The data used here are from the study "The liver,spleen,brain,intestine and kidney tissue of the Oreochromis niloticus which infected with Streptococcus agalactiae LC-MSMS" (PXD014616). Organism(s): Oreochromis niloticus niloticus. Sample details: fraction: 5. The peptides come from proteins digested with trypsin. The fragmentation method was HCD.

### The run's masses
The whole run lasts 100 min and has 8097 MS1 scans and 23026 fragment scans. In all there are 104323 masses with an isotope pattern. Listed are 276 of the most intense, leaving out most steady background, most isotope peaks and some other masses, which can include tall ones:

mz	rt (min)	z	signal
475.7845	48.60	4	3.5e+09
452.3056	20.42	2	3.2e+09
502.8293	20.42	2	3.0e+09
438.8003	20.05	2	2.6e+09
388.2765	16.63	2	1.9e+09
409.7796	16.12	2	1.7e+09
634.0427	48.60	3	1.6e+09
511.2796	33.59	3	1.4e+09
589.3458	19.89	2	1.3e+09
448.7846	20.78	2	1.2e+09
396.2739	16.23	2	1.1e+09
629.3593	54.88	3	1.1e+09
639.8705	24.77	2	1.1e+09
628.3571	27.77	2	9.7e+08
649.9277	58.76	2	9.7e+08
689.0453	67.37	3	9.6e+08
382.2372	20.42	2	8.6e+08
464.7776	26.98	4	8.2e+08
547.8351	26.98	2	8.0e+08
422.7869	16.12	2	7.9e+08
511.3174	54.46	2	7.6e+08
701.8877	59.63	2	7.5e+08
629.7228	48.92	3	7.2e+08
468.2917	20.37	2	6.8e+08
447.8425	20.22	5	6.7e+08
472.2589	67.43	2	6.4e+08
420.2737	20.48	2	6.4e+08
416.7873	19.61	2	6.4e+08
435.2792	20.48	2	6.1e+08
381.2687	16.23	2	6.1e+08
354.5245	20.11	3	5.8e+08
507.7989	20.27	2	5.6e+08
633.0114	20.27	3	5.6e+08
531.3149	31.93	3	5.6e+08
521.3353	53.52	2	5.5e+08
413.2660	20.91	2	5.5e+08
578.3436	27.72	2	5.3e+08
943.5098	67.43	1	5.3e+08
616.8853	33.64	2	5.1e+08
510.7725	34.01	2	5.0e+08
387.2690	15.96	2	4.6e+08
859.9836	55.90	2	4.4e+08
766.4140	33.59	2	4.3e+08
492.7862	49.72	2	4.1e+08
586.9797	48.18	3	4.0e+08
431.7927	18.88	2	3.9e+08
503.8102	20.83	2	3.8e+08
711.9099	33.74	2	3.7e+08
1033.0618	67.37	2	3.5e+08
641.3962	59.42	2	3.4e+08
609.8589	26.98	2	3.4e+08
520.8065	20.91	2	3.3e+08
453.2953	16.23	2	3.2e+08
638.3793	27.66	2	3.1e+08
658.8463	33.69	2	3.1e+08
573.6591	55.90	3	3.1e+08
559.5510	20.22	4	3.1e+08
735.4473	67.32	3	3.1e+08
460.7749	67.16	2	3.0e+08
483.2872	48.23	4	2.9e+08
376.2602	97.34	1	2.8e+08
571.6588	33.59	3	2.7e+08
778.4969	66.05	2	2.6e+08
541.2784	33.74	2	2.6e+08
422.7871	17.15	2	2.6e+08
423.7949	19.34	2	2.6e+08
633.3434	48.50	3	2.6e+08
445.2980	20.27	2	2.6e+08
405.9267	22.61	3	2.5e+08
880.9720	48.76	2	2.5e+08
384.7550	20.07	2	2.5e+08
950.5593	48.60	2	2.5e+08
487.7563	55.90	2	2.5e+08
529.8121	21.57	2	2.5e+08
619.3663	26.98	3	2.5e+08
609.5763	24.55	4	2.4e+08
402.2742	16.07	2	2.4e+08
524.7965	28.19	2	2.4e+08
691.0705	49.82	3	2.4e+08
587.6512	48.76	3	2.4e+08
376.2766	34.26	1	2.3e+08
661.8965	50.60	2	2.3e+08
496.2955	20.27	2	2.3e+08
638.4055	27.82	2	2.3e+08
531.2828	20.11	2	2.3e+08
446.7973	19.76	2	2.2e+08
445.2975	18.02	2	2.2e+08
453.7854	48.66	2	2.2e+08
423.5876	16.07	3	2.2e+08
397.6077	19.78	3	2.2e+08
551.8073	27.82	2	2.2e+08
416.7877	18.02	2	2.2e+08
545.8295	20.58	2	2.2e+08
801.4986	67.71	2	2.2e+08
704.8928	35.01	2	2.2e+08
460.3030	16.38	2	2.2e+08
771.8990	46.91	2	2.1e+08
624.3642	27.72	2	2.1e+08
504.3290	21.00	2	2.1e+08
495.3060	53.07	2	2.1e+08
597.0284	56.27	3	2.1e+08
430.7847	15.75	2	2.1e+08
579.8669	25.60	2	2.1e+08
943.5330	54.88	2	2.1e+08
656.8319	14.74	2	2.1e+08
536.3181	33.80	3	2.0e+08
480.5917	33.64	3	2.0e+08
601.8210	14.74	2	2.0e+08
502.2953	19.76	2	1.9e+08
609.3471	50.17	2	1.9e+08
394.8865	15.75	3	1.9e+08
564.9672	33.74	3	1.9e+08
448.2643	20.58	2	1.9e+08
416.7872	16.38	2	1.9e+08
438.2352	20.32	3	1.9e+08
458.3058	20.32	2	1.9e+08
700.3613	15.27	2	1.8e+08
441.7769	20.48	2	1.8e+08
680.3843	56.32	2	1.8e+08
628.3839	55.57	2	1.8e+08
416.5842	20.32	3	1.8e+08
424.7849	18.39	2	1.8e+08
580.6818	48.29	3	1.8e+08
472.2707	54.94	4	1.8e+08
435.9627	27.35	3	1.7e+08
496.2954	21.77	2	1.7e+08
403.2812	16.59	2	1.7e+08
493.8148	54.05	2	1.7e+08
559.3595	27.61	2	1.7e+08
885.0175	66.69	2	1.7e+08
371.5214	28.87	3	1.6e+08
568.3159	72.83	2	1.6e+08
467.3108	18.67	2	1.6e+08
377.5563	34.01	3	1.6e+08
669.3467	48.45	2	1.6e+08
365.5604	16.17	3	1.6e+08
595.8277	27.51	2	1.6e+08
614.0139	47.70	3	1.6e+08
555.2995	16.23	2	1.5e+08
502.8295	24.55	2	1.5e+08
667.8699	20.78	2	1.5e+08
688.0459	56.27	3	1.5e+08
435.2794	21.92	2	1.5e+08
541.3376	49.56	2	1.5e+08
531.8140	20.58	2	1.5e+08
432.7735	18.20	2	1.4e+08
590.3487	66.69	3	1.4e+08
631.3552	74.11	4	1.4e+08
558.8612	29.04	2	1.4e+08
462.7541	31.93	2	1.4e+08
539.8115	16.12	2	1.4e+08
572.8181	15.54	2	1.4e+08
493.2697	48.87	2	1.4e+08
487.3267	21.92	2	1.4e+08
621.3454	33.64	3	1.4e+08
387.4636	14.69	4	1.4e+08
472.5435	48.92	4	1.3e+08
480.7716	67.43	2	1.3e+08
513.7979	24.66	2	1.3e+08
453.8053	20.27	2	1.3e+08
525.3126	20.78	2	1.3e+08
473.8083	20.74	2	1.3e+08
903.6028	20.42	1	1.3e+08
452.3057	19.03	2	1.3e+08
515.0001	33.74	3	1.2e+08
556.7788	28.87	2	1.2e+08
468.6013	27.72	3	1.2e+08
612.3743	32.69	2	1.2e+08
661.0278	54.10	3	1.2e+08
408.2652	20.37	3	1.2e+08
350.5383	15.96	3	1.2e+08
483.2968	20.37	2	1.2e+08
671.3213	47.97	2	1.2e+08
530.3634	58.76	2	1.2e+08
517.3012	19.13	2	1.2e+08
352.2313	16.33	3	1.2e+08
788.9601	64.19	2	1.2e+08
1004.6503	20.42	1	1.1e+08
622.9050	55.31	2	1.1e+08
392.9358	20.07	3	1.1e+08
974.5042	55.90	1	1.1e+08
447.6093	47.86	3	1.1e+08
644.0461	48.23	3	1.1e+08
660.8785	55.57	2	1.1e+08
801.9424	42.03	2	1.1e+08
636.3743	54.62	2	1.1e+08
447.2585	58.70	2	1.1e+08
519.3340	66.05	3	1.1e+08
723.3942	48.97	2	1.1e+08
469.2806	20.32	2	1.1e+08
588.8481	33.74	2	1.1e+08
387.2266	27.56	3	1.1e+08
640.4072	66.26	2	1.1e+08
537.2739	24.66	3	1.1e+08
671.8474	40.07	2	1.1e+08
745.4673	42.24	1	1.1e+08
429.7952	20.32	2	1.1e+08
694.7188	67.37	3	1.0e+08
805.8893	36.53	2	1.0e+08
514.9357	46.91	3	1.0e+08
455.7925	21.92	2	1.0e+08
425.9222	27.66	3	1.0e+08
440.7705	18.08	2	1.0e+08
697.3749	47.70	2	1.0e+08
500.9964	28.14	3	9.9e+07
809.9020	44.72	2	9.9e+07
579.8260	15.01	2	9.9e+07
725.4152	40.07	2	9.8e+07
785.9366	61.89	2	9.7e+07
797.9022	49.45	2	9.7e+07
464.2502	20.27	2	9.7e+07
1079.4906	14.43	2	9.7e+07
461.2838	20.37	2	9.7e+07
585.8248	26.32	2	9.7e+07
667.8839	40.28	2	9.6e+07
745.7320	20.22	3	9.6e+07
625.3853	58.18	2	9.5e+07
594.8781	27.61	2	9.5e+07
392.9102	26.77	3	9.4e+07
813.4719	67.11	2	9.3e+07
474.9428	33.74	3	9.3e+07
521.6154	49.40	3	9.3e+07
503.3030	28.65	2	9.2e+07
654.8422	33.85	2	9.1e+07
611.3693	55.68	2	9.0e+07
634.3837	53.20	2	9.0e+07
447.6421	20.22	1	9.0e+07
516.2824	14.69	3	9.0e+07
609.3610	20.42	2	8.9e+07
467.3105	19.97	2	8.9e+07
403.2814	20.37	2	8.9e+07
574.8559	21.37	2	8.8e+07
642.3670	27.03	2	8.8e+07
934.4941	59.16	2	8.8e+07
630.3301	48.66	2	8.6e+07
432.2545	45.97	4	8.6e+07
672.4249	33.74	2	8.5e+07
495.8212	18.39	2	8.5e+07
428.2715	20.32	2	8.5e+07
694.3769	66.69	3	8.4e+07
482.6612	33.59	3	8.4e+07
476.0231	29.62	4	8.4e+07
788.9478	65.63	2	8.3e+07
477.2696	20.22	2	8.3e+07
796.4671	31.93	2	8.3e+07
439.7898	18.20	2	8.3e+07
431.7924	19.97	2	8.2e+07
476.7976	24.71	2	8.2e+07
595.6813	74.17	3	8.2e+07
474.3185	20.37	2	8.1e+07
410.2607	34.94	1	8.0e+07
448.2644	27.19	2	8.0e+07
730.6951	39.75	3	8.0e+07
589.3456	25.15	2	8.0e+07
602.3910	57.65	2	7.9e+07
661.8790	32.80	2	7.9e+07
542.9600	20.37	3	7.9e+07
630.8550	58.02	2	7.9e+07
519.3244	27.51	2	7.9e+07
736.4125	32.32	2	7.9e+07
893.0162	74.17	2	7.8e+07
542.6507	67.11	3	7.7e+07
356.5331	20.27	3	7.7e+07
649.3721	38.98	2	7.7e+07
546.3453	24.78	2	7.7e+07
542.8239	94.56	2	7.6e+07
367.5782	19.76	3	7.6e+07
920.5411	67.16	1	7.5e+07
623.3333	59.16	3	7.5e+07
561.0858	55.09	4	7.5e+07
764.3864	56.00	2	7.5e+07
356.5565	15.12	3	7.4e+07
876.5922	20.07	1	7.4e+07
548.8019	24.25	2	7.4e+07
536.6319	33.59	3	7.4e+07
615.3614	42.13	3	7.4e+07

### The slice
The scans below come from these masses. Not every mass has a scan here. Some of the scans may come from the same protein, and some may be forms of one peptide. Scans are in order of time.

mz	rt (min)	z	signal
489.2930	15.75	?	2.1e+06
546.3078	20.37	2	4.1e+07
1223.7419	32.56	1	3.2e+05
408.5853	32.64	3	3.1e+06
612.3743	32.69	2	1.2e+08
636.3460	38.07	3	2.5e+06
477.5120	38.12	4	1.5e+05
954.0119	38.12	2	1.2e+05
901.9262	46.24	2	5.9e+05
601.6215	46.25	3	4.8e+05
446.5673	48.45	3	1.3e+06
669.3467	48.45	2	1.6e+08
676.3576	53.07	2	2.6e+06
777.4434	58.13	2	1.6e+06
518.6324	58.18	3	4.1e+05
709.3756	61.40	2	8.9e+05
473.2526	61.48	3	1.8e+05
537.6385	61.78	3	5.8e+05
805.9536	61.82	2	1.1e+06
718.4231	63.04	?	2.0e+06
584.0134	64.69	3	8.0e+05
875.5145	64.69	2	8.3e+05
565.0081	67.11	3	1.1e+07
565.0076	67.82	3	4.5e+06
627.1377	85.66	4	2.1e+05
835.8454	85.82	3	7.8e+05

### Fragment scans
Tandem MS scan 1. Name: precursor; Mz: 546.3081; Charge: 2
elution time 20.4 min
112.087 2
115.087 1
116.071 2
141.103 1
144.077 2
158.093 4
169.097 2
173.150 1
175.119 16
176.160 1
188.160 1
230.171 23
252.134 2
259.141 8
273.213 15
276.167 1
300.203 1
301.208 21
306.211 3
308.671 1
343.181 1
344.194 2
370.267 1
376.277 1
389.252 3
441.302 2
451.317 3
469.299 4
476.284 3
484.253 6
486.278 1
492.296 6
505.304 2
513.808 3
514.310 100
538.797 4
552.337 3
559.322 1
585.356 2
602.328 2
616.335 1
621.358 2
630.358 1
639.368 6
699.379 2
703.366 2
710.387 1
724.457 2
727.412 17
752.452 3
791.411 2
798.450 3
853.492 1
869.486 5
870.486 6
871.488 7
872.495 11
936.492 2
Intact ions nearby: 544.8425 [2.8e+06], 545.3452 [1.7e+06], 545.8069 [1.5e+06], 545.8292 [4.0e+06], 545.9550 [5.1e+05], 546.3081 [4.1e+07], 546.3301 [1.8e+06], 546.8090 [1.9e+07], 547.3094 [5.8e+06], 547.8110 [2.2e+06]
Peak identities: 112.087 Imm-R-NH3; 158.093 y1-NH3; 175.119 y1; 230.171 intact tag; 259.141 y2-NH3; 273.213 a1; 276.167 y2; 301.208 b1; 370.267 a2; 389.252 y3; 441.302 a3; 469.299 b3; 476.284 y4; 514.310 p-CH4SO^2; 552.337 b4-CH4SO; 559.322 y5-CH4SO; 616.335 b4; 630.358 y6-CH4SO; 639.368 b5-CH4SO; 703.366 b5; 727.412 y7-CH4SO; 752.452 b6-CH4SO; 791.411 y7
Likeliest peptide: [TMT6plex]-APAM[Oxidation]SITR [0.99]
Source protein: Keratin 18a, tandem duplicate 1 (krt18a.1, I3JRH6) (or a close relative)

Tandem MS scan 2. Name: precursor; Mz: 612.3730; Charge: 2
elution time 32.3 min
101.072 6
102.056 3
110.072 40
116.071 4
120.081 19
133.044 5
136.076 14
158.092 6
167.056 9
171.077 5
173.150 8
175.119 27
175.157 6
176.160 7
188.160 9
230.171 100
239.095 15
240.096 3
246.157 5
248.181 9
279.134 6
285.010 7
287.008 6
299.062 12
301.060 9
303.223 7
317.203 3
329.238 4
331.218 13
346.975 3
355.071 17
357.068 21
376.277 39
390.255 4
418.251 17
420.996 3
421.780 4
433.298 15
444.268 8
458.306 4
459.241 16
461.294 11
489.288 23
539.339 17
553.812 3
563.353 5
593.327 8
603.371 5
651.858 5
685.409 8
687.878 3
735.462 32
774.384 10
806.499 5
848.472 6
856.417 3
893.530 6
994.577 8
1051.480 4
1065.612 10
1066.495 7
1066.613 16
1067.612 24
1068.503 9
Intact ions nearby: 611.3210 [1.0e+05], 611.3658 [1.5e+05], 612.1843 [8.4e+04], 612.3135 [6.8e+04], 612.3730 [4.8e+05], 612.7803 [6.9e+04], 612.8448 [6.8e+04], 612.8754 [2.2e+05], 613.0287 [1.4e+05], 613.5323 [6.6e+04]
Peak identities: 136.076 Imm-Y; 230.171 intact tag; 303.223 a1; 331.218 b1; 376.277 y1; 390.255 a2; 418.251 b2; 461.294 a3; 489.288 b3; 539.339 y2; 603.371 p-H2O^2; 685.409 b5; 735.462 y4; 806.499 y5; 848.472 b6; 893.530 y6
Likeliest peptide: [TMT6plex]-TSAPVYK[TMT6plex] [0.98]
Source protein: Keratin 18a, tandem duplicate 1 (krt18a.1, I3JRH6) (or a close relative)

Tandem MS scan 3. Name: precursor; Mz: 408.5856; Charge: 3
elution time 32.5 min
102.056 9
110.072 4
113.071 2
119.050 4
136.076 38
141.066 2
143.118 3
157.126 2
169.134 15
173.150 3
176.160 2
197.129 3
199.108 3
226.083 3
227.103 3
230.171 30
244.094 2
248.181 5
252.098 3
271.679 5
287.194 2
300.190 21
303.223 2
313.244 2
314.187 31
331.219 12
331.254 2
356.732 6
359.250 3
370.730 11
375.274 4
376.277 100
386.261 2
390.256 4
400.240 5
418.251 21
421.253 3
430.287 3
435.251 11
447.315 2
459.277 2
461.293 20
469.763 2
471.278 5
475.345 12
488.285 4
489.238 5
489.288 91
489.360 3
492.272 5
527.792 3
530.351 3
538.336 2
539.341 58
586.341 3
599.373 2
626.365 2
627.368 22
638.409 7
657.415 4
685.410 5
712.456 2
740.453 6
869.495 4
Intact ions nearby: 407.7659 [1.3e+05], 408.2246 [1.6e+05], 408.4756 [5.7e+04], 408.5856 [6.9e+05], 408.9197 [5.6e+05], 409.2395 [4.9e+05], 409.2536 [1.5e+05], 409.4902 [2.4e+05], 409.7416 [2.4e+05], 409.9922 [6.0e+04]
The same neutral mass as scan 2, in a different charge state and at about the same time. Shared peaks include that scan's b1, b2, b3, b5, y1 and y2.
Peak identities: 136.076 Imm-Y; 169.134 internal PV-CO; 197.129 internal PV; 230.171 intact tag; 303.223 a1; 331.219 b1; 359.250 y1-NH3; 376.277 y1; 390.256 a2; 400.240 b2-H2O; 418.251 b2; 461.293 a3; 471.278 b3-H2O; 489.288 b3; 539.341 y2; 586.341 b4; 638.409 y3; 657.415 a5; 685.410 b5
Likeliest peptide: [TMT6plex]-TSAPVYK[TMT6plex] [0.99]
Source protein: Keratin 18a, tandem duplicate 1 (krt18a.1, I3JRH6) (or a close relative)

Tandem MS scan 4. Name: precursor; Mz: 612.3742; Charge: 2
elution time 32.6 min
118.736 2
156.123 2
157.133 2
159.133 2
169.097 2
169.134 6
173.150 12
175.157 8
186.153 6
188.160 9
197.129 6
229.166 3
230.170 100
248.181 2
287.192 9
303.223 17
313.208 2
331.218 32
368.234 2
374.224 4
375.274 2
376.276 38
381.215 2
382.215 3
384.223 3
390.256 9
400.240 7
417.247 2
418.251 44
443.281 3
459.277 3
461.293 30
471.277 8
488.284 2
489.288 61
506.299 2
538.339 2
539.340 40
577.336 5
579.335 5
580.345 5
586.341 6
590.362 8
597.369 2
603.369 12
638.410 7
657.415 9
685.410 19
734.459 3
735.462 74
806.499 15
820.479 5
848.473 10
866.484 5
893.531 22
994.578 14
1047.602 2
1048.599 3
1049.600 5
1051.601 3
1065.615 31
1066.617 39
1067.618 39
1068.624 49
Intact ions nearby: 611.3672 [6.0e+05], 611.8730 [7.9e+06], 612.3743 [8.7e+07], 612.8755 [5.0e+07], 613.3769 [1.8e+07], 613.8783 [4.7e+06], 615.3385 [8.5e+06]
Same neutral mass as scan 3, at another charge and at about the same time. The peaks in common include that scan's b1, b2, b3, b4, b5, y1, y2 and y3.
Peak identities: 169.097 internal AP; 169.134 internal PV-CO; 197.129 internal PV; 230.170 intact tag; 303.223 a1; 331.218 b1; 368.234 y4^2; 376.276 y1; 390.256 a2; 400.240 b2-H2O; 418.251 b2; 461.293 a3; 471.277 b3-H2O; 489.288 b3; 539.340 y2; 586.341 b4; 603.369 p-H2O^2; 638.410 y3; 657.415 a5; 685.410 b5; 735.462 y4; 806.499 y5; 820.479 a6; 848.473 b6; 893.531 y6
Likeliest peptide: [TMT6plex]-TSAPVYK[TMT6plex] [0.99]
Source protein: Keratin 18a, tandem duplicate 1 (krt18a.1, I3JRH6) (or a close relative)

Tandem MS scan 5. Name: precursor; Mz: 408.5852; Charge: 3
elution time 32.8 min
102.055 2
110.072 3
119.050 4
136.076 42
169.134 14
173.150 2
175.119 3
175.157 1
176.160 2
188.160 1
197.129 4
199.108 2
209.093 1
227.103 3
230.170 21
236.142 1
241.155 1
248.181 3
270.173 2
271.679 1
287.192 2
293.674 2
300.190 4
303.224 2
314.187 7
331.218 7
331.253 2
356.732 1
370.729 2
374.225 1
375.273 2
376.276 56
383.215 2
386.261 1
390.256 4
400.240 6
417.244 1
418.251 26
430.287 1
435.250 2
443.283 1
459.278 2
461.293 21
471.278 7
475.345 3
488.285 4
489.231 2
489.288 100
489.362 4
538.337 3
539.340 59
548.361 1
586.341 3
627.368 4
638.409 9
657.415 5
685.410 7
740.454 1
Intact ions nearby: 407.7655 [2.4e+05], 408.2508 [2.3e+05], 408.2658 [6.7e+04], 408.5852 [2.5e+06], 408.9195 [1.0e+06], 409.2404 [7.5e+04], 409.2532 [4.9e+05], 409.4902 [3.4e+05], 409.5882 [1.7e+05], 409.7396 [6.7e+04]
Same neutral mass as scan 4, in a different charge state and at about the same time. Shared peaks include scan 4's b1, b2, b3, b4, b5, y1, y2 and y3.
Peak identities: 136.076 Imm-Y; 169.134 internal PV-CO; 197.129 internal PV; 230.170 intact tag; 270.173 y2^2; 303.224 a1; 331.218 b1; 376.276 y1; 390.256 a2; 400.240 b2-H2O; 418.251 b2; 461.293 a3; 471.278 b3-H2O; 489.288 b3; 539.340 y2; 586.341 b4; 638.409 y3; 657.415 a5; 685.410 b5
Likeliest peptide: [TMT6plex]-TSAPVYK[TMT6plex] [0.99]
Source protein: Keratin 18a, tandem duplicate 1 (krt18a.1, I3JRH6) (or a close relative)

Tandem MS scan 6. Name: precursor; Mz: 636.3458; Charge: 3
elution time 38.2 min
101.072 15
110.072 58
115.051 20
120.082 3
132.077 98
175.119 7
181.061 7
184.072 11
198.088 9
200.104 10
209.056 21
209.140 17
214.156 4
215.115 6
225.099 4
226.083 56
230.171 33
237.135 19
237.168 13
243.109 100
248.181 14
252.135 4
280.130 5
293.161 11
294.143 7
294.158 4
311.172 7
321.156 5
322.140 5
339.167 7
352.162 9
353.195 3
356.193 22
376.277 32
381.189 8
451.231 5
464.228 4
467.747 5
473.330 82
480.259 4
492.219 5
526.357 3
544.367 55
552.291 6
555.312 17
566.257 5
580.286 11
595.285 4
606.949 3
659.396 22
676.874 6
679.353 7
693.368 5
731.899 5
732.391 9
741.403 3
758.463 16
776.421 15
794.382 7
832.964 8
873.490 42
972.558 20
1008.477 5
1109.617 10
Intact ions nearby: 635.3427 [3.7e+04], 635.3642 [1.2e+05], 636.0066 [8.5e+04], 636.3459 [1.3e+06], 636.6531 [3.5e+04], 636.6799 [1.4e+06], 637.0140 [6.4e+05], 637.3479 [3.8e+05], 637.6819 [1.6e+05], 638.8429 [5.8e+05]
Peak identities: 101.072 Imm-Q; 110.072 Imm-H; 200.104 internal AQ; 209.140 internal VH-CO; 215.115 a2; 225.099 b2-H2O; 226.083 b2-NH3; 230.171 intact tag; 237.135 internal VH; 237.168 y2^2; 243.109 b2; 294.158 internal GVH; 339.167 b3-NH3; 352.162 internal HVD; 356.193 b3; 376.277 y1; 381.189 internal SGVH; 451.231 internal VHVD; 473.330 y2; 526.357 y3-H2O; 544.367 y3; 555.312 y8^2; 659.396 y4; 676.874 y11^2; 731.899 y12-H2O^2; 732.391 y12-NH3^2; 758.463 y5; 776.421 y13^2; 832.964 y14^2; 873.490 y6; 972.558 y7; 1109.617 y8
Likeliest peptide: NQIAQSGVHVDVDAPK[TMT6plex] [0.99]
Source protein: Keratin 18a, tandem duplicate 1 (krt18a.1, I3JRH6) (or a close relative)

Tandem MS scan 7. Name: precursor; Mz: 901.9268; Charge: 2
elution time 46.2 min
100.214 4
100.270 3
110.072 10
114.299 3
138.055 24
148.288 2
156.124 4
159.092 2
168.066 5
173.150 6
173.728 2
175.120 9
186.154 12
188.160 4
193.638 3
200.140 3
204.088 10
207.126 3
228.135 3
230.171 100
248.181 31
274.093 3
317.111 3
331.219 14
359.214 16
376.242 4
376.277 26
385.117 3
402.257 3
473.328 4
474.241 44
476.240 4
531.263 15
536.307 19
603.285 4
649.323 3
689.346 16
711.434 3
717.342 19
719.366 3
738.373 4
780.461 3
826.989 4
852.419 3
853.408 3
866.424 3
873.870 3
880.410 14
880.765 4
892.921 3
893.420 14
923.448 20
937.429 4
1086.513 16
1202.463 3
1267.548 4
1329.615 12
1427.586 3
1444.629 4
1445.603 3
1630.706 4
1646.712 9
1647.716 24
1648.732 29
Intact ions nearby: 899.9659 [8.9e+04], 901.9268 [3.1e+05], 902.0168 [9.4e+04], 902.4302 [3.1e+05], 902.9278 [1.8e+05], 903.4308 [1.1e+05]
Peak identities: 159.092 Imm-W; 230.171 intact tag; 331.219 a1; 359.214 b1; 376.277 y1; 474.241 b2; 531.263 b3; 536.307 y2; 689.346 a4; 717.342 b4; 866.424 y5; 880.410 b5; 892.921 p-H2O^2; 893.420 p-NH3^2; 923.448 y6; 937.429 b6; 1086.513 y7; 1267.548 b9; 1329.615 y9; 1427.586 b10; 1444.629 y10
Likeliest peptide: [TMT6plex]-EDGWYGSNEC[Carbamidomethyl]K[TMT6plex] [0.99]
Source protein: Complement factor H (LOC100710693, I3JY19)

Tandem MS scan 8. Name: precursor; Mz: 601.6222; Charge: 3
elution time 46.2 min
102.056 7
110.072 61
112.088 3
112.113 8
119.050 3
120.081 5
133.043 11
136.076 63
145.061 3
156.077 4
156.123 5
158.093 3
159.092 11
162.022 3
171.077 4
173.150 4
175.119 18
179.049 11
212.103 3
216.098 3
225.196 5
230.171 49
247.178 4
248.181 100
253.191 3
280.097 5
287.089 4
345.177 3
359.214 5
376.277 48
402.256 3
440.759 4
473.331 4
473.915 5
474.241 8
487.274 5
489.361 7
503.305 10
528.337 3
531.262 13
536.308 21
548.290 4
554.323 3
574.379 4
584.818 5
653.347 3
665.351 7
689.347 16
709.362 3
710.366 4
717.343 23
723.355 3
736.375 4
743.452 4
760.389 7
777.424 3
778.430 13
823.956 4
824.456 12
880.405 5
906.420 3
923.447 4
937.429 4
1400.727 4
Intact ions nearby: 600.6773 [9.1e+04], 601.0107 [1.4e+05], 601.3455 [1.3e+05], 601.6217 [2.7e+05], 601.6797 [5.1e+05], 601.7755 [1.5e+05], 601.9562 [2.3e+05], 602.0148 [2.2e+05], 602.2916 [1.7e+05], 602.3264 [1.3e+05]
Same neutral mass as scan 7, in a different charge state and at about the same time. Recurring here: that scan's b2, b3, b4, b5, b6, y1, y2 and y6.
Peak identities: 102.056 Imm-E; 133.043 Imm-C(cam); 136.076 Imm-Y; 159.092 Imm-W; 230.171 intact tag; 359.214 b1; 376.277 y1; 474.241 b2; 531.262 b3; 536.308 y2; 665.351 y3; 689.347 a4; 717.343 b4; 880.405 b5; 906.420 y6-NH3; 923.447 y6; 937.429 b6
Likeliest peptide: [TMT6plex]-EDGWYGSNEC[Carbamidomethyl]K[TMT6plex] [0.99]
Source protein: Complement factor H (LOC100710693, I3JY19)

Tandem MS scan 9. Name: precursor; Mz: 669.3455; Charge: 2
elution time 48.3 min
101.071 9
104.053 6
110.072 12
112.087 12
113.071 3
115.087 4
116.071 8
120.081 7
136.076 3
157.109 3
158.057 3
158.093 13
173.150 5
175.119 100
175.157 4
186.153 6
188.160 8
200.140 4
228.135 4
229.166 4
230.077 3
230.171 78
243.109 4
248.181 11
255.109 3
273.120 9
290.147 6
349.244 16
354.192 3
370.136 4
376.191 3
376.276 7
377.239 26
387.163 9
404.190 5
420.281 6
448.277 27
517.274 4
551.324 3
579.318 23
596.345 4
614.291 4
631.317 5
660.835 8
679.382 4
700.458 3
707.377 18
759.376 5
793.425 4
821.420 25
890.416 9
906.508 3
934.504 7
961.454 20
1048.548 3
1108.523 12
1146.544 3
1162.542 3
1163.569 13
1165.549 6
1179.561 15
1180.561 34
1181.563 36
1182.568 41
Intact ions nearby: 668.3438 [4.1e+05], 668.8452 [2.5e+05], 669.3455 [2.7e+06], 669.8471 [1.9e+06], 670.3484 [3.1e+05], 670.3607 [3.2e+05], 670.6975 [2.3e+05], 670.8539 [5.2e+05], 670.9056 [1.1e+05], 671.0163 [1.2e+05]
Peak identities: 101.071 Imm-Q; 104.053 Imm-M; 112.087 Imm-R-NH3; 120.081 Imm-F; 157.109 y1-H2O; 158.093 y1-NH3; 175.119 y1; 200.140 internal NL-CO; 228.135 internal NL; 230.077 internal ND; 230.171 intact tag; 243.109 internal QN; 273.120 y2-NH3; 290.147 y2; 349.244 a1; 377.239 b1; 387.163 y3-NH3; 404.190 y3; 420.281 a2; 448.277 b2; 517.274 y4; 551.324 a3; 579.318 b3; 614.291 y5-NH3; 631.317 y5; 660.835 p-NH3^2; 679.382 a4; 707.377 b4; 759.376 y6; 793.425 a5; 821.420 b5; 890.416 y7; 906.508 a6; 934.504 b6; 961.454 y8; 1048.548 b7; 1146.544 b8-NH3; 1163.569 b8
Likeliest peptide: [TMT6plex]-FAMQNLNDR [0.99]
Source protein: Keratin 18a, tandem duplicate 1 (krt18a.1, I3JRH6) (or a close relative)

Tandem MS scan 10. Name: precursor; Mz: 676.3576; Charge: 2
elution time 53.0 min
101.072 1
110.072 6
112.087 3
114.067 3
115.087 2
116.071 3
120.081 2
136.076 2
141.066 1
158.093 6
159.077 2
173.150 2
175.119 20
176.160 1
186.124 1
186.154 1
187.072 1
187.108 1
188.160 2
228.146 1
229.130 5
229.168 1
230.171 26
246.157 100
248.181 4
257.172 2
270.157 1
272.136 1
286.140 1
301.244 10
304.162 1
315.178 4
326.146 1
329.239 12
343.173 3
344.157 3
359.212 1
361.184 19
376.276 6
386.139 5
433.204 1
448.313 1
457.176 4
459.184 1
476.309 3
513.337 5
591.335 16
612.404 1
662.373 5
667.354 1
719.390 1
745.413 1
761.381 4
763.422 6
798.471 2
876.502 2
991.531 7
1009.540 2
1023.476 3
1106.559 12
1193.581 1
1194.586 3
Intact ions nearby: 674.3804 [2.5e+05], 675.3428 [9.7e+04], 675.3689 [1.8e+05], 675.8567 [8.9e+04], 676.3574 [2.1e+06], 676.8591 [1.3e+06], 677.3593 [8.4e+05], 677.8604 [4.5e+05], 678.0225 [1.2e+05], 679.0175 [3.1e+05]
Peak identities: 112.087 Imm-R-NH3; 120.081 Imm-F; 158.093 y1-NH3; 159.077 internal DA-CO; 175.119 y1; 187.072 internal DA; 228.146 y2-H2O; 229.130 y2-NH3; 230.171 intact tag; 246.157 y2; 301.244 a1; 329.239 b1; 343.173 y3-H2O; 344.157 y3-NH3; 361.184 y3; 448.313 a2; 459.184 y4-NH3; 476.309 b2; 591.335 b3; 662.373 b4; 667.354 p-H2O^2; 745.413 b5-H2O; 761.381 y7; 763.422 b5; 876.502 b6; 991.531 b7; 1023.476 y9; 1106.559 b8
Likeliest peptide: [TMT6plex]-VFDATIDN[Deamidated]AR [0.99]
Source protein: Keratin 18a, tandem duplicate 1 (krt18a.1, I3JRH6) (or a close relative)

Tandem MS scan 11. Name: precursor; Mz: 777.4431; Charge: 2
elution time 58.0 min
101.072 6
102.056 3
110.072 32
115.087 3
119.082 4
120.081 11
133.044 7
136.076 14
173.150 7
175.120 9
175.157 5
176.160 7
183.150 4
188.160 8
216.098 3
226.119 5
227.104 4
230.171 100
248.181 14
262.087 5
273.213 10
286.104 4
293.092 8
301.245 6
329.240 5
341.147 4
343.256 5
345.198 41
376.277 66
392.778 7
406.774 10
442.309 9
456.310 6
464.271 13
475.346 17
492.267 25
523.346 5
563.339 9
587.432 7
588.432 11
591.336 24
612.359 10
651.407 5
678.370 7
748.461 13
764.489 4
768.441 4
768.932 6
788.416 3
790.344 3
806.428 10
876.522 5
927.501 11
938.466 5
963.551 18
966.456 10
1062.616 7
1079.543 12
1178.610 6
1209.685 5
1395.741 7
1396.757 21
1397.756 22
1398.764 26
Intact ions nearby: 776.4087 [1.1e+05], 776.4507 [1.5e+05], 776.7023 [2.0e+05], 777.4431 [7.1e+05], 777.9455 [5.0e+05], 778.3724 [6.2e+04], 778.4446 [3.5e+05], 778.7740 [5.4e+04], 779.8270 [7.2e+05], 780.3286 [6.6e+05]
Peak identities: 101.072 Imm-Q; 120.081 Imm-F; 133.044 Imm-C(cam); 216.098 internal SQ; 230.171 intact tag; 345.198 b1; 376.277 y1; 464.271 a2; 475.346 y2; 492.267 b2; 563.339 a3; 588.432 y3; 591.336 b3; 678.370 b4; 748.461 y4; 768.441 p-H2O^2; 768.932 p-NH3^2; 788.416 b5-H2O; 806.428 b5; 876.522 y5; 938.466 a6; 963.551 y6; 966.456 b6; 1062.616 y7; 1079.543 b7; 1178.610 b8; 1209.685 y8
Likeliest peptide: [TMT6plex]-DFVSQC[Carbamidomethyl]LVK[TMT6plex] [0.99]
Source protein: non-specific serine/threonine protein kinase (LOC100695319, I3JCW2)

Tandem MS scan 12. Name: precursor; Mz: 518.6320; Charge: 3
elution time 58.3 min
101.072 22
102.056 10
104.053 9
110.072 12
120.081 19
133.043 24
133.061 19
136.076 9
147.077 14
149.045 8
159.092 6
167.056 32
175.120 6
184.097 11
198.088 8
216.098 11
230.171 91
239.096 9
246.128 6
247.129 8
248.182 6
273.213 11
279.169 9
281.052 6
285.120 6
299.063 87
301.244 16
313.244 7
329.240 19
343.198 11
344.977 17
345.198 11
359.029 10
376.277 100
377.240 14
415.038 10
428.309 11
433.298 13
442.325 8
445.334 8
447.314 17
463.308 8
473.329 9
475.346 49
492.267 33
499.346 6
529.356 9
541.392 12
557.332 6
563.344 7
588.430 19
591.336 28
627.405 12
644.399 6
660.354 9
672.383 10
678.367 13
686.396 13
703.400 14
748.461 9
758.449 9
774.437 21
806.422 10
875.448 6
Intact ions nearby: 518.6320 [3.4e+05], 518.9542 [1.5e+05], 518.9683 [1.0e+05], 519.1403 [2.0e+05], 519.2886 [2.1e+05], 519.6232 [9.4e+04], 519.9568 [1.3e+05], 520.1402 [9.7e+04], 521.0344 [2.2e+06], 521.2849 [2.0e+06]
The same neutral mass as scan 11, at another charge and at about the same time. The peaks in common include scan 11's b2, b3, b4, b5, y1, y2, y3 and y4.
Peak identities: 101.072 Imm-Q; 120.081 Imm-F; 133.043 Imm-C(cam); 230.171 intact tag; 345.198 b1; 376.277 y1; 475.346 y2; 492.267 b2; 563.344 a3; 588.430 y3; 591.336 b3; 660.354 b4-H2O; 678.367 b4; 748.461 y4; 806.422 b5
Likeliest peptide: [TMT6plex]-DFVSQC[Carbamidomethyl]LVK[TMT6plex] [0.99]
Source protein: non-specific serine/threonine protein kinase (LOC100695319, I3JCW2)

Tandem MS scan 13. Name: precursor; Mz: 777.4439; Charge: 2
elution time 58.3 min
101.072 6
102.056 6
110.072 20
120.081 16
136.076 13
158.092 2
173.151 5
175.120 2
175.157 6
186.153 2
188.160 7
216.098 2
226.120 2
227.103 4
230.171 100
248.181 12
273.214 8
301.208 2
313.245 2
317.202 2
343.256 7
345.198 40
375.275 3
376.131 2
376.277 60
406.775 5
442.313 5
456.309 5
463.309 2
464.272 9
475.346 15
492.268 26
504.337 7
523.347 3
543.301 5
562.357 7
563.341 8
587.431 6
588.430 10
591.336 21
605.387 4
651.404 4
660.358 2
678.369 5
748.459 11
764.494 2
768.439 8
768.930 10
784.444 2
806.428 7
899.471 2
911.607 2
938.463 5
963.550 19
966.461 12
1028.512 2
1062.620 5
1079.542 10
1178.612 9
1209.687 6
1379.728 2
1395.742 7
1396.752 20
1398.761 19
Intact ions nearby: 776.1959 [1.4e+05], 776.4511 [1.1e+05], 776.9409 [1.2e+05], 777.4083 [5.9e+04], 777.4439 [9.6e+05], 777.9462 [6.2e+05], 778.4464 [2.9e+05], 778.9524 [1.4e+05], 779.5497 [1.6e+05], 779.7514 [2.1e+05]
Same neutral mass as scan 12, at another charge and at about the same time. The peaks in common include that scan's b2, b3, b4, b5, y1, y2, y3 and y4.
Peak identities: 101.072 Imm-Q; 120.081 Imm-F; 216.098 internal SQ; 230.171 intact tag; 317.202 a1; 345.198 b1; 376.131 internal SQC[Carbamidomethyl]; 376.277 y1; 464.272 a2; 475.346 y2; 492.268 b2; 563.341 a3; 588.430 y3; 591.336 b3; 660.358 b4-H2O; 678.369 b4; 748.459 y4; 768.439 p-H2O^2; 768.930 p-NH3^2; 806.428 b5; 938.463 a6; 963.550 y6; 966.461 b6; 1062.620 y7; 1079.542 b7; 1178.612 b8; 1209.687 y8
Likeliest peptide: [TMT6plex]-DFVSQC[Carbamidomethyl]LVK[TMT6plex] [0.99]
Source protein: non-specific serine/threonine protein kinase (LOC100695319, I3JCW2)

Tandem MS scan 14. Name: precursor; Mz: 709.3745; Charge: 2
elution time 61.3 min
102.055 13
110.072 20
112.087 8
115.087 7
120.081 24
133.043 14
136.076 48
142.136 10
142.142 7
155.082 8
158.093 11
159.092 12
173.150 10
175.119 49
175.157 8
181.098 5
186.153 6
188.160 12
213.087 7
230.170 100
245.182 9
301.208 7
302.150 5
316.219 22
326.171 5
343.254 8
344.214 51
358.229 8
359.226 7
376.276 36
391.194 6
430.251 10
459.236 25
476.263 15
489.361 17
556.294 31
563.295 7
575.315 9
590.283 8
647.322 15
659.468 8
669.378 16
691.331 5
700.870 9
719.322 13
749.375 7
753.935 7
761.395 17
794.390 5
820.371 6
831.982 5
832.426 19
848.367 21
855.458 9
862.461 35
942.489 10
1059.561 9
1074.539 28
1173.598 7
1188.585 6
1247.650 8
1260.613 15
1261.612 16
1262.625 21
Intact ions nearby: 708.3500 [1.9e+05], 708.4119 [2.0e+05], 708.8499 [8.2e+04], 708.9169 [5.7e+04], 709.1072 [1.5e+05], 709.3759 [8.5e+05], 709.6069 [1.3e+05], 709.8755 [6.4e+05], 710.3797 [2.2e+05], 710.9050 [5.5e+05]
Peak identities: 112.087 Imm-R-NH3; 120.081 Imm-F; 158.093 y1-NH3; 159.092 Imm-W; 175.119 y1; 230.170 intact tag; 302.150 internal PGF; 316.219 a1; 326.171 internal PDL; 344.214 b1; 459.236 y4-NH3; 476.263 y4; 556.294 b3; 563.295 y5; 669.378 b4; 700.870 p-NH3^2; 749.375 y6; 855.458 b5; 862.461 y7; 942.489 b6; 1074.539 y9
Likeliest peptide: [TMT6plex]-NPDLWSPGFR [0.99]
Source protein: non-specific serine/threonine protein kinase (LOC100695319, I3JCW2)

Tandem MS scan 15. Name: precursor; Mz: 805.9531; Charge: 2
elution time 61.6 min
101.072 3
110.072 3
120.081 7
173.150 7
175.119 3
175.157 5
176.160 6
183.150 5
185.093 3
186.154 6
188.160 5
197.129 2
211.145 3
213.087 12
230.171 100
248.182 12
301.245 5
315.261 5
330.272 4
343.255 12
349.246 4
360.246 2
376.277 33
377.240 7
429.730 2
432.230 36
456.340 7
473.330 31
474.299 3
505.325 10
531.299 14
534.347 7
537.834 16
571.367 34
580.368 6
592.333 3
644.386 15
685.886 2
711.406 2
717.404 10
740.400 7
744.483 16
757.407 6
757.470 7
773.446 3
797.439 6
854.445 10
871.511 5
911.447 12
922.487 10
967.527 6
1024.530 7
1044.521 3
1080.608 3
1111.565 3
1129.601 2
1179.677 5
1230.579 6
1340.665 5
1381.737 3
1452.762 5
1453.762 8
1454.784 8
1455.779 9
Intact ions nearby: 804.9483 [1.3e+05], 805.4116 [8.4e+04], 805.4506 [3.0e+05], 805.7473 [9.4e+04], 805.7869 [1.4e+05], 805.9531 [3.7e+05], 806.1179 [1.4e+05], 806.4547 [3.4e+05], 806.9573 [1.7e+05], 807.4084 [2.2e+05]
Peak identities: 120.081 Imm-F; 230.171 intact tag; 376.277 y1; 432.230 b2; 531.299 b3; 580.368 y3; 644.386 b4; 740.400 y4; 757.470 b5; 797.439 p-NH3^2; 854.445 y5; 871.511 b6; 967.527 y6; 1080.608 y7; 1179.677 y8
Likeliest peptide: [TMT6plex]-SDVLLNC[Carbamidomethyl]GFK[TMT6plex] [0.99]
Source protein: TAP binding protein like (tapbpl, I3K576)

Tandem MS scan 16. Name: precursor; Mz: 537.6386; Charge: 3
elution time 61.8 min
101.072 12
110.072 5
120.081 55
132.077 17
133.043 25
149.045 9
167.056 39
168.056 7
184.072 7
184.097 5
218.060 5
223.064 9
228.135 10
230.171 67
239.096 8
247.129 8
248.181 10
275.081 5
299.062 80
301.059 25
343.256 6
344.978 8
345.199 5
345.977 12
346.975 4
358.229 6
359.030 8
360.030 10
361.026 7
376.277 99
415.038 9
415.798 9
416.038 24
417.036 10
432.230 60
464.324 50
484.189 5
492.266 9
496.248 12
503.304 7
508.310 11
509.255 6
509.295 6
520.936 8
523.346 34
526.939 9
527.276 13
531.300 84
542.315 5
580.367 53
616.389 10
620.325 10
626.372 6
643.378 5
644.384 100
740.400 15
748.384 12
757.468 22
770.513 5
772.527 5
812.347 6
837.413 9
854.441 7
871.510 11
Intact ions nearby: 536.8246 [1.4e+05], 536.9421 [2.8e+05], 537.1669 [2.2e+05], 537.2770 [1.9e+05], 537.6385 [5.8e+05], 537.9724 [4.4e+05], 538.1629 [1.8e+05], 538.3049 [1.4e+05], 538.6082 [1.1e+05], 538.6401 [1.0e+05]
The same neutral mass as scan 15, in a different charge state and at about the same time. The peaks in common include that scan's b3, b4, b5, b6, y1, y3, y4 and y5.
Peak identities: 120.081 Imm-F; 133.043 Imm-C(cam); 218.060 internal C[Carbamidomethyl]G; 228.135 internal LN; 230.171 intact tag; 275.081 internal NC[Carbamidomethyl]; 376.277 y1; 432.230 b2; 503.304 a3; 523.346 y2; 531.300 b3; 580.367 y3; 616.389 a4; 626.372 b4-H2O; 644.384 b4; 740.400 y4; 757.468 b5; 837.413 y5-NH3; 854.441 y5; 871.510 b6
Likeliest peptide: [TMT6plex]-SDVLLNC[Carbamidomethyl]GFK[TMT6plex] [0.99]
Source protein: TAP binding protein like (tapbpl, I3K576)

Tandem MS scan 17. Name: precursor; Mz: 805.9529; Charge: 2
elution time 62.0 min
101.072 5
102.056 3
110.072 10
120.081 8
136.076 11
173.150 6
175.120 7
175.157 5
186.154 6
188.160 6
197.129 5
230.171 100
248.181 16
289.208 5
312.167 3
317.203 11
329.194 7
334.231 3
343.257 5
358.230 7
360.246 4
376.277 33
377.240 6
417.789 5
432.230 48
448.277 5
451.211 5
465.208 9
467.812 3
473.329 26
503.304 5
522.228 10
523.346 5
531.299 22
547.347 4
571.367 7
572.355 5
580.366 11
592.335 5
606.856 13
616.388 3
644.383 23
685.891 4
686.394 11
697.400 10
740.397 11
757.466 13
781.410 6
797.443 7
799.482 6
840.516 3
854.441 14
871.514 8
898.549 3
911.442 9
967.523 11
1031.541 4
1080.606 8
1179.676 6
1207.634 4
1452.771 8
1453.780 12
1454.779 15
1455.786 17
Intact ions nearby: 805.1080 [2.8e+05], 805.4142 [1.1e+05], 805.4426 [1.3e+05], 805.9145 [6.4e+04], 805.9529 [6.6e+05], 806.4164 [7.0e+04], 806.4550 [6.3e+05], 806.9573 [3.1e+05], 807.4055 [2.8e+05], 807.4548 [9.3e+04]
Same precursor as scan 15 and at about the same time. The peaks in common include scan 15's b6, y1, y3, y4, y5, y6, y7 and y8.
Peak identities: 120.081 Imm-F; 230.171 intact tag; 289.208 a1; 317.203 b1; 376.277 y1; 432.230 b2; 503.304 a3; 523.346 y2; 531.299 b3; 580.366 y3; 616.388 a4; 644.383 b4; 740.397 y4; 757.466 b5; 797.443 p-NH3^2; 854.441 y5; 871.514 b6; 967.523 y6; 1031.541 b7; 1080.606 y7; 1179.676 y8
Likeliest peptide: [TMT6plex]-SDVLLNC[Carbamidomethyl]GFK[TMT6plex] [0.99]
Source protein: TAP binding protein like (tapbpl, I3K576)

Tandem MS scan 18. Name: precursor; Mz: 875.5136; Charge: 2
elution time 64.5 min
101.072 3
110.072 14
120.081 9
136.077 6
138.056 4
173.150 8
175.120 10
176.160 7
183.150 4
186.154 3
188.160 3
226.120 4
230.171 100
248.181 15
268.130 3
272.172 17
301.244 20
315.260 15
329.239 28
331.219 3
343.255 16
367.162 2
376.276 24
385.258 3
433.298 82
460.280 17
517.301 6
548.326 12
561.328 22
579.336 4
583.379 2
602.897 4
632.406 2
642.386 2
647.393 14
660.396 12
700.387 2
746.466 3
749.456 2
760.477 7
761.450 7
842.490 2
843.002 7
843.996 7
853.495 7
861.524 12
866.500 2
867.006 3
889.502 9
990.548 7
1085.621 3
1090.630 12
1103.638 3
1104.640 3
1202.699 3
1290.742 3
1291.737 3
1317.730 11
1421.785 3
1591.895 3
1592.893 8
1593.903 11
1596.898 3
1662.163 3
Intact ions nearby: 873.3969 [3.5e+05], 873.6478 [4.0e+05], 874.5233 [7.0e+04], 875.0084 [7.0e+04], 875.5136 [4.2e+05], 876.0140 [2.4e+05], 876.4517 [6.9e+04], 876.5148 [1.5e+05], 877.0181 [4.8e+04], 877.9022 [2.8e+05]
Peak identities: 101.072 Imm-Q; 230.171 intact tag; 301.244 a1; 329.239 b1; 376.276 y1; 433.298 y2; 460.280 b2; 548.326 y3; 561.328 b3; 642.386 b4-H2O; 647.393 y4; 660.396 b4; 760.477 y5; 761.450 b5; 861.524 y6; 866.500 p-H2O^2; 867.006 p-NH3^2; 889.502 b6; 990.548 b7; 1085.621 b8-H2O; 1090.630 y8; 1103.638 b8; 1104.640 b8 13C; 1202.699 b9; 1290.742 y10; 1291.737 y10 13C; 1317.730 b10; 1421.785 y11
Likeliest peptide: [TMT6plex]-VMTVTQTLVDGK[TMT6plex] [0.99]
Source protein: Keratin 18a, tandem duplicate 1 (krt18a.1, I3JRH6) (or a close relative)

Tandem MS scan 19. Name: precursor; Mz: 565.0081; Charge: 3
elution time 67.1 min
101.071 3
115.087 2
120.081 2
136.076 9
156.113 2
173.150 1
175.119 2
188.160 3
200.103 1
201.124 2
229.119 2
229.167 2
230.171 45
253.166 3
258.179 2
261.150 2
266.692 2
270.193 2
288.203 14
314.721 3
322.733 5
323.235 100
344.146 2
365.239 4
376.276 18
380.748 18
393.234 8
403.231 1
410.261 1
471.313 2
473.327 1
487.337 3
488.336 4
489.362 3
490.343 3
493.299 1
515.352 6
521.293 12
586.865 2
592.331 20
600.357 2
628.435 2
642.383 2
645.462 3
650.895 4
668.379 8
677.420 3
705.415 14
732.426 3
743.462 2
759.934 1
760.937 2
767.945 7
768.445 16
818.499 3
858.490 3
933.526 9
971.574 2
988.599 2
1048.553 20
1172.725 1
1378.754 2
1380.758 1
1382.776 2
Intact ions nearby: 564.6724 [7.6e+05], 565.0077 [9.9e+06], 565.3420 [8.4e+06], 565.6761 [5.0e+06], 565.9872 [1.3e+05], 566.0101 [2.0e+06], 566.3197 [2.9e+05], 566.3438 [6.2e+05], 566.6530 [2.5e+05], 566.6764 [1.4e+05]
Peak identities: 101.071 Imm-Q; 136.076 Imm-Y; 200.103 internal QA; 201.124 internal LD-CO; 229.119 internal LD; 230.171 intact tag; 258.179 y2-NH3^2; 266.692 y2^2; 270.193 internal LR; 314.721 y3-NH3^2; 323.235 y3^2; 344.146 internal LDD; 365.239 a1; 376.276 y1; 380.748 y4^2; 393.234 b1; 493.299 a2; 515.352 y2-NH3; 521.293 b2; 586.865 y8^2; 592.331 b3; 628.435 y3-NH3; 642.383 y9-NH3^2; 645.462 y3; 650.895 y9^2; 677.420 a4; 705.415 b4; 743.462 y4-NH3; 818.499 b5; 858.490 y5-NH3; 933.526 b6; 971.574 y6-NH3; 988.599 y6; 1048.553 b7; 1172.725 y8
Likeliest peptide: [TMT6plex]-YQAILDDLRK[TMT6plex] [0.99]
Source protein: Keratin 18a, tandem duplicate 1 (krt18a.1, I3JRH6) (or a close relative)

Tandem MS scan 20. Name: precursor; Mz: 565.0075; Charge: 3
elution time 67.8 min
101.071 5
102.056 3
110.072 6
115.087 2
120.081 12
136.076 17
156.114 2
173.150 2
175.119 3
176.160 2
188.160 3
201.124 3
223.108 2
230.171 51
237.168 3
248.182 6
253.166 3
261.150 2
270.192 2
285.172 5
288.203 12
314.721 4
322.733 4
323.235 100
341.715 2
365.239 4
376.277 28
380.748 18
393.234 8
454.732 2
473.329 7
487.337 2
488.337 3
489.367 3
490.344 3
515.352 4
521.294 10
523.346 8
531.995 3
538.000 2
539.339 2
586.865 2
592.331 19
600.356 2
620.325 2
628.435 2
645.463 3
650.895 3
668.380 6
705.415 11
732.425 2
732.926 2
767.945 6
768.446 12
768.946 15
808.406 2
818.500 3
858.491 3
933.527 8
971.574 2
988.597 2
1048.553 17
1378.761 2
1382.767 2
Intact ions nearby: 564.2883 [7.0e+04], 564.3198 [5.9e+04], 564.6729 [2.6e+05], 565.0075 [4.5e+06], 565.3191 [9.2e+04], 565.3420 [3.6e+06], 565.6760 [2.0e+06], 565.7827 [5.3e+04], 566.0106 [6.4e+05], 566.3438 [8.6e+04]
Same precursor as scan 19. The peaks in common include that scan's b7, y1, y3, y3^2, y4^2, y6, y8^2 and y9^2.
Peak identities: 101.071 Imm-Q; 136.076 Imm-Y; 230.171 intact tag; 270.192 internal LR; 314.721 y3-NH3^2; 323.235 y3^2; 365.239 a1; 376.277 y1; 380.748 y4^2; 393.234 b1; 515.352 y2-NH3; 521.294 b2; 586.865 y8^2; 592.331 b3; 628.435 y3-NH3; 645.463 y3; 650.895 y9^2; 705.415 b4; 818.500 b5; 858.491 y5-NH3; 933.527 b6; 971.574 y6-NH3; 988.597 y6; 1048.553 b7
Likeliest peptide: [TMT6plex]-YQAILDDLRK[TMT6plex] [0.99]
Source protein: Keratin 18a, tandem duplicate 1 (krt18a.1, I3JRH6) (or a close relative)

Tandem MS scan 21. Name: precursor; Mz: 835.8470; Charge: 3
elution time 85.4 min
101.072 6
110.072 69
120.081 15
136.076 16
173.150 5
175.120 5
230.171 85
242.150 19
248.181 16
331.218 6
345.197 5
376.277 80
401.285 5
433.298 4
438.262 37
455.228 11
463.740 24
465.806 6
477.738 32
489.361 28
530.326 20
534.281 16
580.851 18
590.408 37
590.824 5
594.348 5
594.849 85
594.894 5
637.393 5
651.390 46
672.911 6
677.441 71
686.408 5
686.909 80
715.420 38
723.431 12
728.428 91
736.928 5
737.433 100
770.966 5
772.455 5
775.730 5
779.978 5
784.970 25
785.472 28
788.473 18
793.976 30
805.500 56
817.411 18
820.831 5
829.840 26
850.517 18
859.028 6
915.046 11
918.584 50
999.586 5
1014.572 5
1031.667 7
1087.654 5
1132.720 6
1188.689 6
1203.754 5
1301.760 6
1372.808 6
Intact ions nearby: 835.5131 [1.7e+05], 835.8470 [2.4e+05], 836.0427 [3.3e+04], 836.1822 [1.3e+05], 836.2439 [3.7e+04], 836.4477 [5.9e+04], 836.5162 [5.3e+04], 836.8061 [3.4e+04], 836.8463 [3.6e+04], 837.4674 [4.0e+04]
Peak identities: 101.072 Imm-Q; 230.171 intact tag; 242.150 internal LQ; 331.218 b1; 376.277 y1; 401.285 b3^2; 465.806 b4^2; 489.361 y2; 530.326 b5^2; 590.408 y3; 594.849 b6^2; 651.390 b7^2; 677.441 y4; 686.909 b8^2; 728.428 b9-H2O^2; 737.433 b9^2; 784.970 b10-H2O^2; 785.472 b10-H2O^2 13C; 788.473 y5-NH3; 793.976 b10^2; 805.500 y5; 829.840 p-NH3^3; 850.517 b11^2; 918.584 y6; 999.586 b14-H2O^2; 1031.667 y7; 1087.654 y15^2; 1132.720 y8; 1188.689 b6; 1203.754 y9; 1372.808 b8
Likeliest peptide: [TMT6plex]-TLK[TMT6plex]EEEIATILQSTLK[TMT6plex] selected as M+1 [0.99]
Source protein: non-specific serine/threonine protein kinase (LOC100695319, I3JCW2)

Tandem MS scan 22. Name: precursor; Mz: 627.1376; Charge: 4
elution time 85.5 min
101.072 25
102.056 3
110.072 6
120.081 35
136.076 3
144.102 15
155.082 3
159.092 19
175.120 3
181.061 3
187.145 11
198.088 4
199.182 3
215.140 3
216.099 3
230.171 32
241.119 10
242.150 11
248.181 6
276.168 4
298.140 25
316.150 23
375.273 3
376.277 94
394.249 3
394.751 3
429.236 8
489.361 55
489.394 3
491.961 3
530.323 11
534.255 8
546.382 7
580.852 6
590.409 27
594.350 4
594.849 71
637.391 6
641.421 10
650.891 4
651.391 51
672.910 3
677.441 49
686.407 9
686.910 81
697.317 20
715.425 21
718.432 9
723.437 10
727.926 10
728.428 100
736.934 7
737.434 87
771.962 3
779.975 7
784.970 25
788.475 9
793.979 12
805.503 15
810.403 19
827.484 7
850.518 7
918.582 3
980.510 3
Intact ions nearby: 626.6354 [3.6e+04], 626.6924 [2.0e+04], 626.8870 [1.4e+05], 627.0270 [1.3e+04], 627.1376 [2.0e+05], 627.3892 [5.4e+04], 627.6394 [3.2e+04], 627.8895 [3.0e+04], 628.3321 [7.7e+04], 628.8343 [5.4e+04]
Peak identities: 101.072 Imm-Q; 102.056 Imm-E; 187.145 internal TI-CO; 198.088 internal QS-H2O; 215.140 internal TI; 216.099 internal QS; 230.171 intact tag; 242.150 internal LQ; 376.277 y1; 394.249 y5-H2O^2; 394.751 y5-H2O^2 13C; 489.361 y2; 530.323 b5^2; 590.409 y3; 594.849 b6^2; 651.391 b7^2; 677.441 y4; 686.910 b8^2; 723.437 y11^2; 728.428 b9-H2O^2; 737.434 b9^2; 784.970 b10-H2O^2; 788.475 y5-NH3; 793.979 b10^2; 805.503 y5; 850.518 b11^2; 918.582 y6
Likeliest peptide: [TMT6plex]-TLK[TMT6plex]EEEIATILQSTLK[TMT6plex] selected as M+1 [0.99]
Source protein: non-specific serine/threonine protein kinase (LOC100695319, I3JCW2)

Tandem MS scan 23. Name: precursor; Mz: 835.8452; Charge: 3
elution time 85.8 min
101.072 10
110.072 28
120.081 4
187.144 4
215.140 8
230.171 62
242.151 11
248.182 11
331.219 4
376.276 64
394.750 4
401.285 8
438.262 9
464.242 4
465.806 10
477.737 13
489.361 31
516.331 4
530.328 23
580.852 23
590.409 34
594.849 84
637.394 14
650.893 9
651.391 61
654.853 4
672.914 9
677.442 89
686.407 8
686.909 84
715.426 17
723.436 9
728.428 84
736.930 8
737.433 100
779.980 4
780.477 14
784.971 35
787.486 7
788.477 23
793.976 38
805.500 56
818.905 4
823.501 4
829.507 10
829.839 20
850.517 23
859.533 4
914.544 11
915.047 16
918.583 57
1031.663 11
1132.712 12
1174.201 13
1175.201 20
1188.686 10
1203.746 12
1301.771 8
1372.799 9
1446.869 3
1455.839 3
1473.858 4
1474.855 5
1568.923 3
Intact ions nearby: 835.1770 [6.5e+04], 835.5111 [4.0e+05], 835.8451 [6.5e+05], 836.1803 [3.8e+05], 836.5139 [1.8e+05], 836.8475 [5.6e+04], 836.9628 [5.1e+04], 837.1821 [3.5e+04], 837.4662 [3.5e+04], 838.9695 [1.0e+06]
Peak identities: 101.072 Imm-Q; 187.144 internal TI-CO; 215.140 internal TI; 230.171 intact tag; 242.151 internal LQ; 331.219 b1; 376.276 y1; 401.285 b3^2; 465.806 b4^2; 489.361 y2; 530.328 b5^2; 590.409 y3; 594.849 b6^2; 651.391 b7^2; 677.442 y4; 686.909 b8^2; 728.428 b9-H2O^2; 737.433 b9^2; 784.971 b10-H2O^2; 787.486 y5-H2O; 788.477 y5-NH3; 793.976 b10^2; 805.500 y5; 829.507 p-H2O^3; 829.839 p-NH3^3; 850.517 b11^2; 914.544 b12^2; 915.047 b12^2 13C; 918.583 y6; 1031.663 y7; 1132.712 y8; 1188.686 b6; 1203.746 y9; 1301.771 b7; 1372.799 b8; 1455.839 b9-H2O; 1473.858 b9; 1474.855 b9 13C; 1568.923 b10-H2O
Likeliest peptide: [TMT6plex]-TLK[TMT6plex]EEEIATILQSTLK[TMT6plex] selected as M+1 [0.99]
Source protein: non-specific serine/threonine protein kinase (LOC100695319, I3JCW2)

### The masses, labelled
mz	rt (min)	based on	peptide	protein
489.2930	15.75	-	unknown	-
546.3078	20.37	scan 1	[TMT6plex]-APAM[Oxidation]SITR	krt18a.1 (or a close relative)
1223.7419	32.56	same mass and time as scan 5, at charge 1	[TMT6plex]-TSAPVYK[TMT6plex]	krt18a.1 (or a close relative)
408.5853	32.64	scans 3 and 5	[TMT6plex]-TSAPVYK[TMT6plex]	krt18a.1 (or a close relative)
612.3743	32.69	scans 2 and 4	[TMT6plex]-TSAPVYK[TMT6plex]	krt18a.1 (or a close relative)
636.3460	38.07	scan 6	NQIAQSGVHVDVDAPK[TMT6plex]	krt18a.1 (or a close relative)
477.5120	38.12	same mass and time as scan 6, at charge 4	NQIAQSGVHVDVDAPK[TMT6plex]	krt18a.1 (or a close relative)
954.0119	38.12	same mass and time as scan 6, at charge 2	NQIAQSGVHVDVDAPK[TMT6plex]	krt18a.1 (or a close relative)
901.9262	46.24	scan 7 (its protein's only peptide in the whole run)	[TMT6plex]-EDGWYGSNEC[Carbamidomethyl]K[TMT6plex]	Complement factor H (I3JY19) (rests on one peptide)
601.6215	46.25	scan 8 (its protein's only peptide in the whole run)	[TMT6plex]-EDGWYGSNEC[Carbamidomethyl]K[TMT6plex]	Complement factor H (I3JY19) (rests on one peptide)
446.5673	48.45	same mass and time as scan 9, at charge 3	[TMT6plex]-FAMQNLNDR	krt18a.1 (or a close relative)
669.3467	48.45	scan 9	[TMT6plex]-FAMQNLNDR	krt18a.1 (or a close relative)
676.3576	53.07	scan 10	[TMT6plex]-VFDATIDN[Deamidated]AR	krt18a.1 (or a close relative)
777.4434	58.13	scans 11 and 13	[TMT6plex]-DFVSQC[Carbamidomethyl]LVK[TMT6plex]	non-specific serine/threonine protein kinase (I3JCW2)
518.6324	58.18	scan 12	[TMT6plex]-DFVSQC[Carbamidomethyl]LVK[TMT6plex]	non-specific serine/threonine protein kinase (I3JCW2)
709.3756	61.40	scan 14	[TMT6plex]-NPDLWSPGFR	non-specific serine/threonine protein kinase (I3JCW2)
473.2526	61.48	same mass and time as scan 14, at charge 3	[TMT6plex]-NPDLWSPGFR	non-specific serine/threonine protein kinase (I3JCW2)
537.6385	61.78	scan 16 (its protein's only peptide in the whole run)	[TMT6plex]-SDVLLNC[Carbamidomethyl]GFK[TMT6plex]	tapbpl (rests on one peptide)
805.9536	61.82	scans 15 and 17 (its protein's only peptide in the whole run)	[TMT6plex]-SDVLLNC[Carbamidomethyl]GFK[TMT6plex]	tapbpl (rests on one peptide)
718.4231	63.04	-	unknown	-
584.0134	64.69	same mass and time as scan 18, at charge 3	[TMT6plex]-VMTVTQTLVDGK[TMT6plex]	krt18a.1 (or a close relative)
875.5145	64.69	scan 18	[TMT6plex]-VMTVTQTLVDGK[TMT6plex]	krt18a.1 (or a close relative)
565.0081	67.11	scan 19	[TMT6plex]-YQAILDDLRK[TMT6plex]	krt18a.1 (or a close relative)
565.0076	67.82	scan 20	[TMT6plex]-YQAILDDLRK[TMT6plex]	krt18a.1 (or a close relative)
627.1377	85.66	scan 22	[TMT6plex]-TLK[TMT6plex]EEEIATILQSTLK[TMT6plex] selected as M+1	non-specific serine/threonine protein kinase (I3JCW2)
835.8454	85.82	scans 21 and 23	[TMT6plex]-TLK[TMT6plex]EEEIATILQSTLK[TMT6plex] selected as M+1	non-specific serine/threonine protein kinase (I3JCW2)

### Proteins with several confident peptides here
- Scans 1, 2, 3, 4, 5, 6, 9, 10, 18, 19 and 20: 7 peptides of Keratin 18a, tandem duplicate 1 (krt18a.1, I3JRH6). These scans cover residues 34-48, 103-111, 150-159, 161-170, 247-262 and 429-440 of its 451 residues.
- Scans 11, 12, 13, 14, 21, 22 and 23: 3 peptides of non-specific serine/threonine protein kinase (LOC100695319, I3JCW2). These scans cover residues 127-142 and 253-271 of its 505 residues.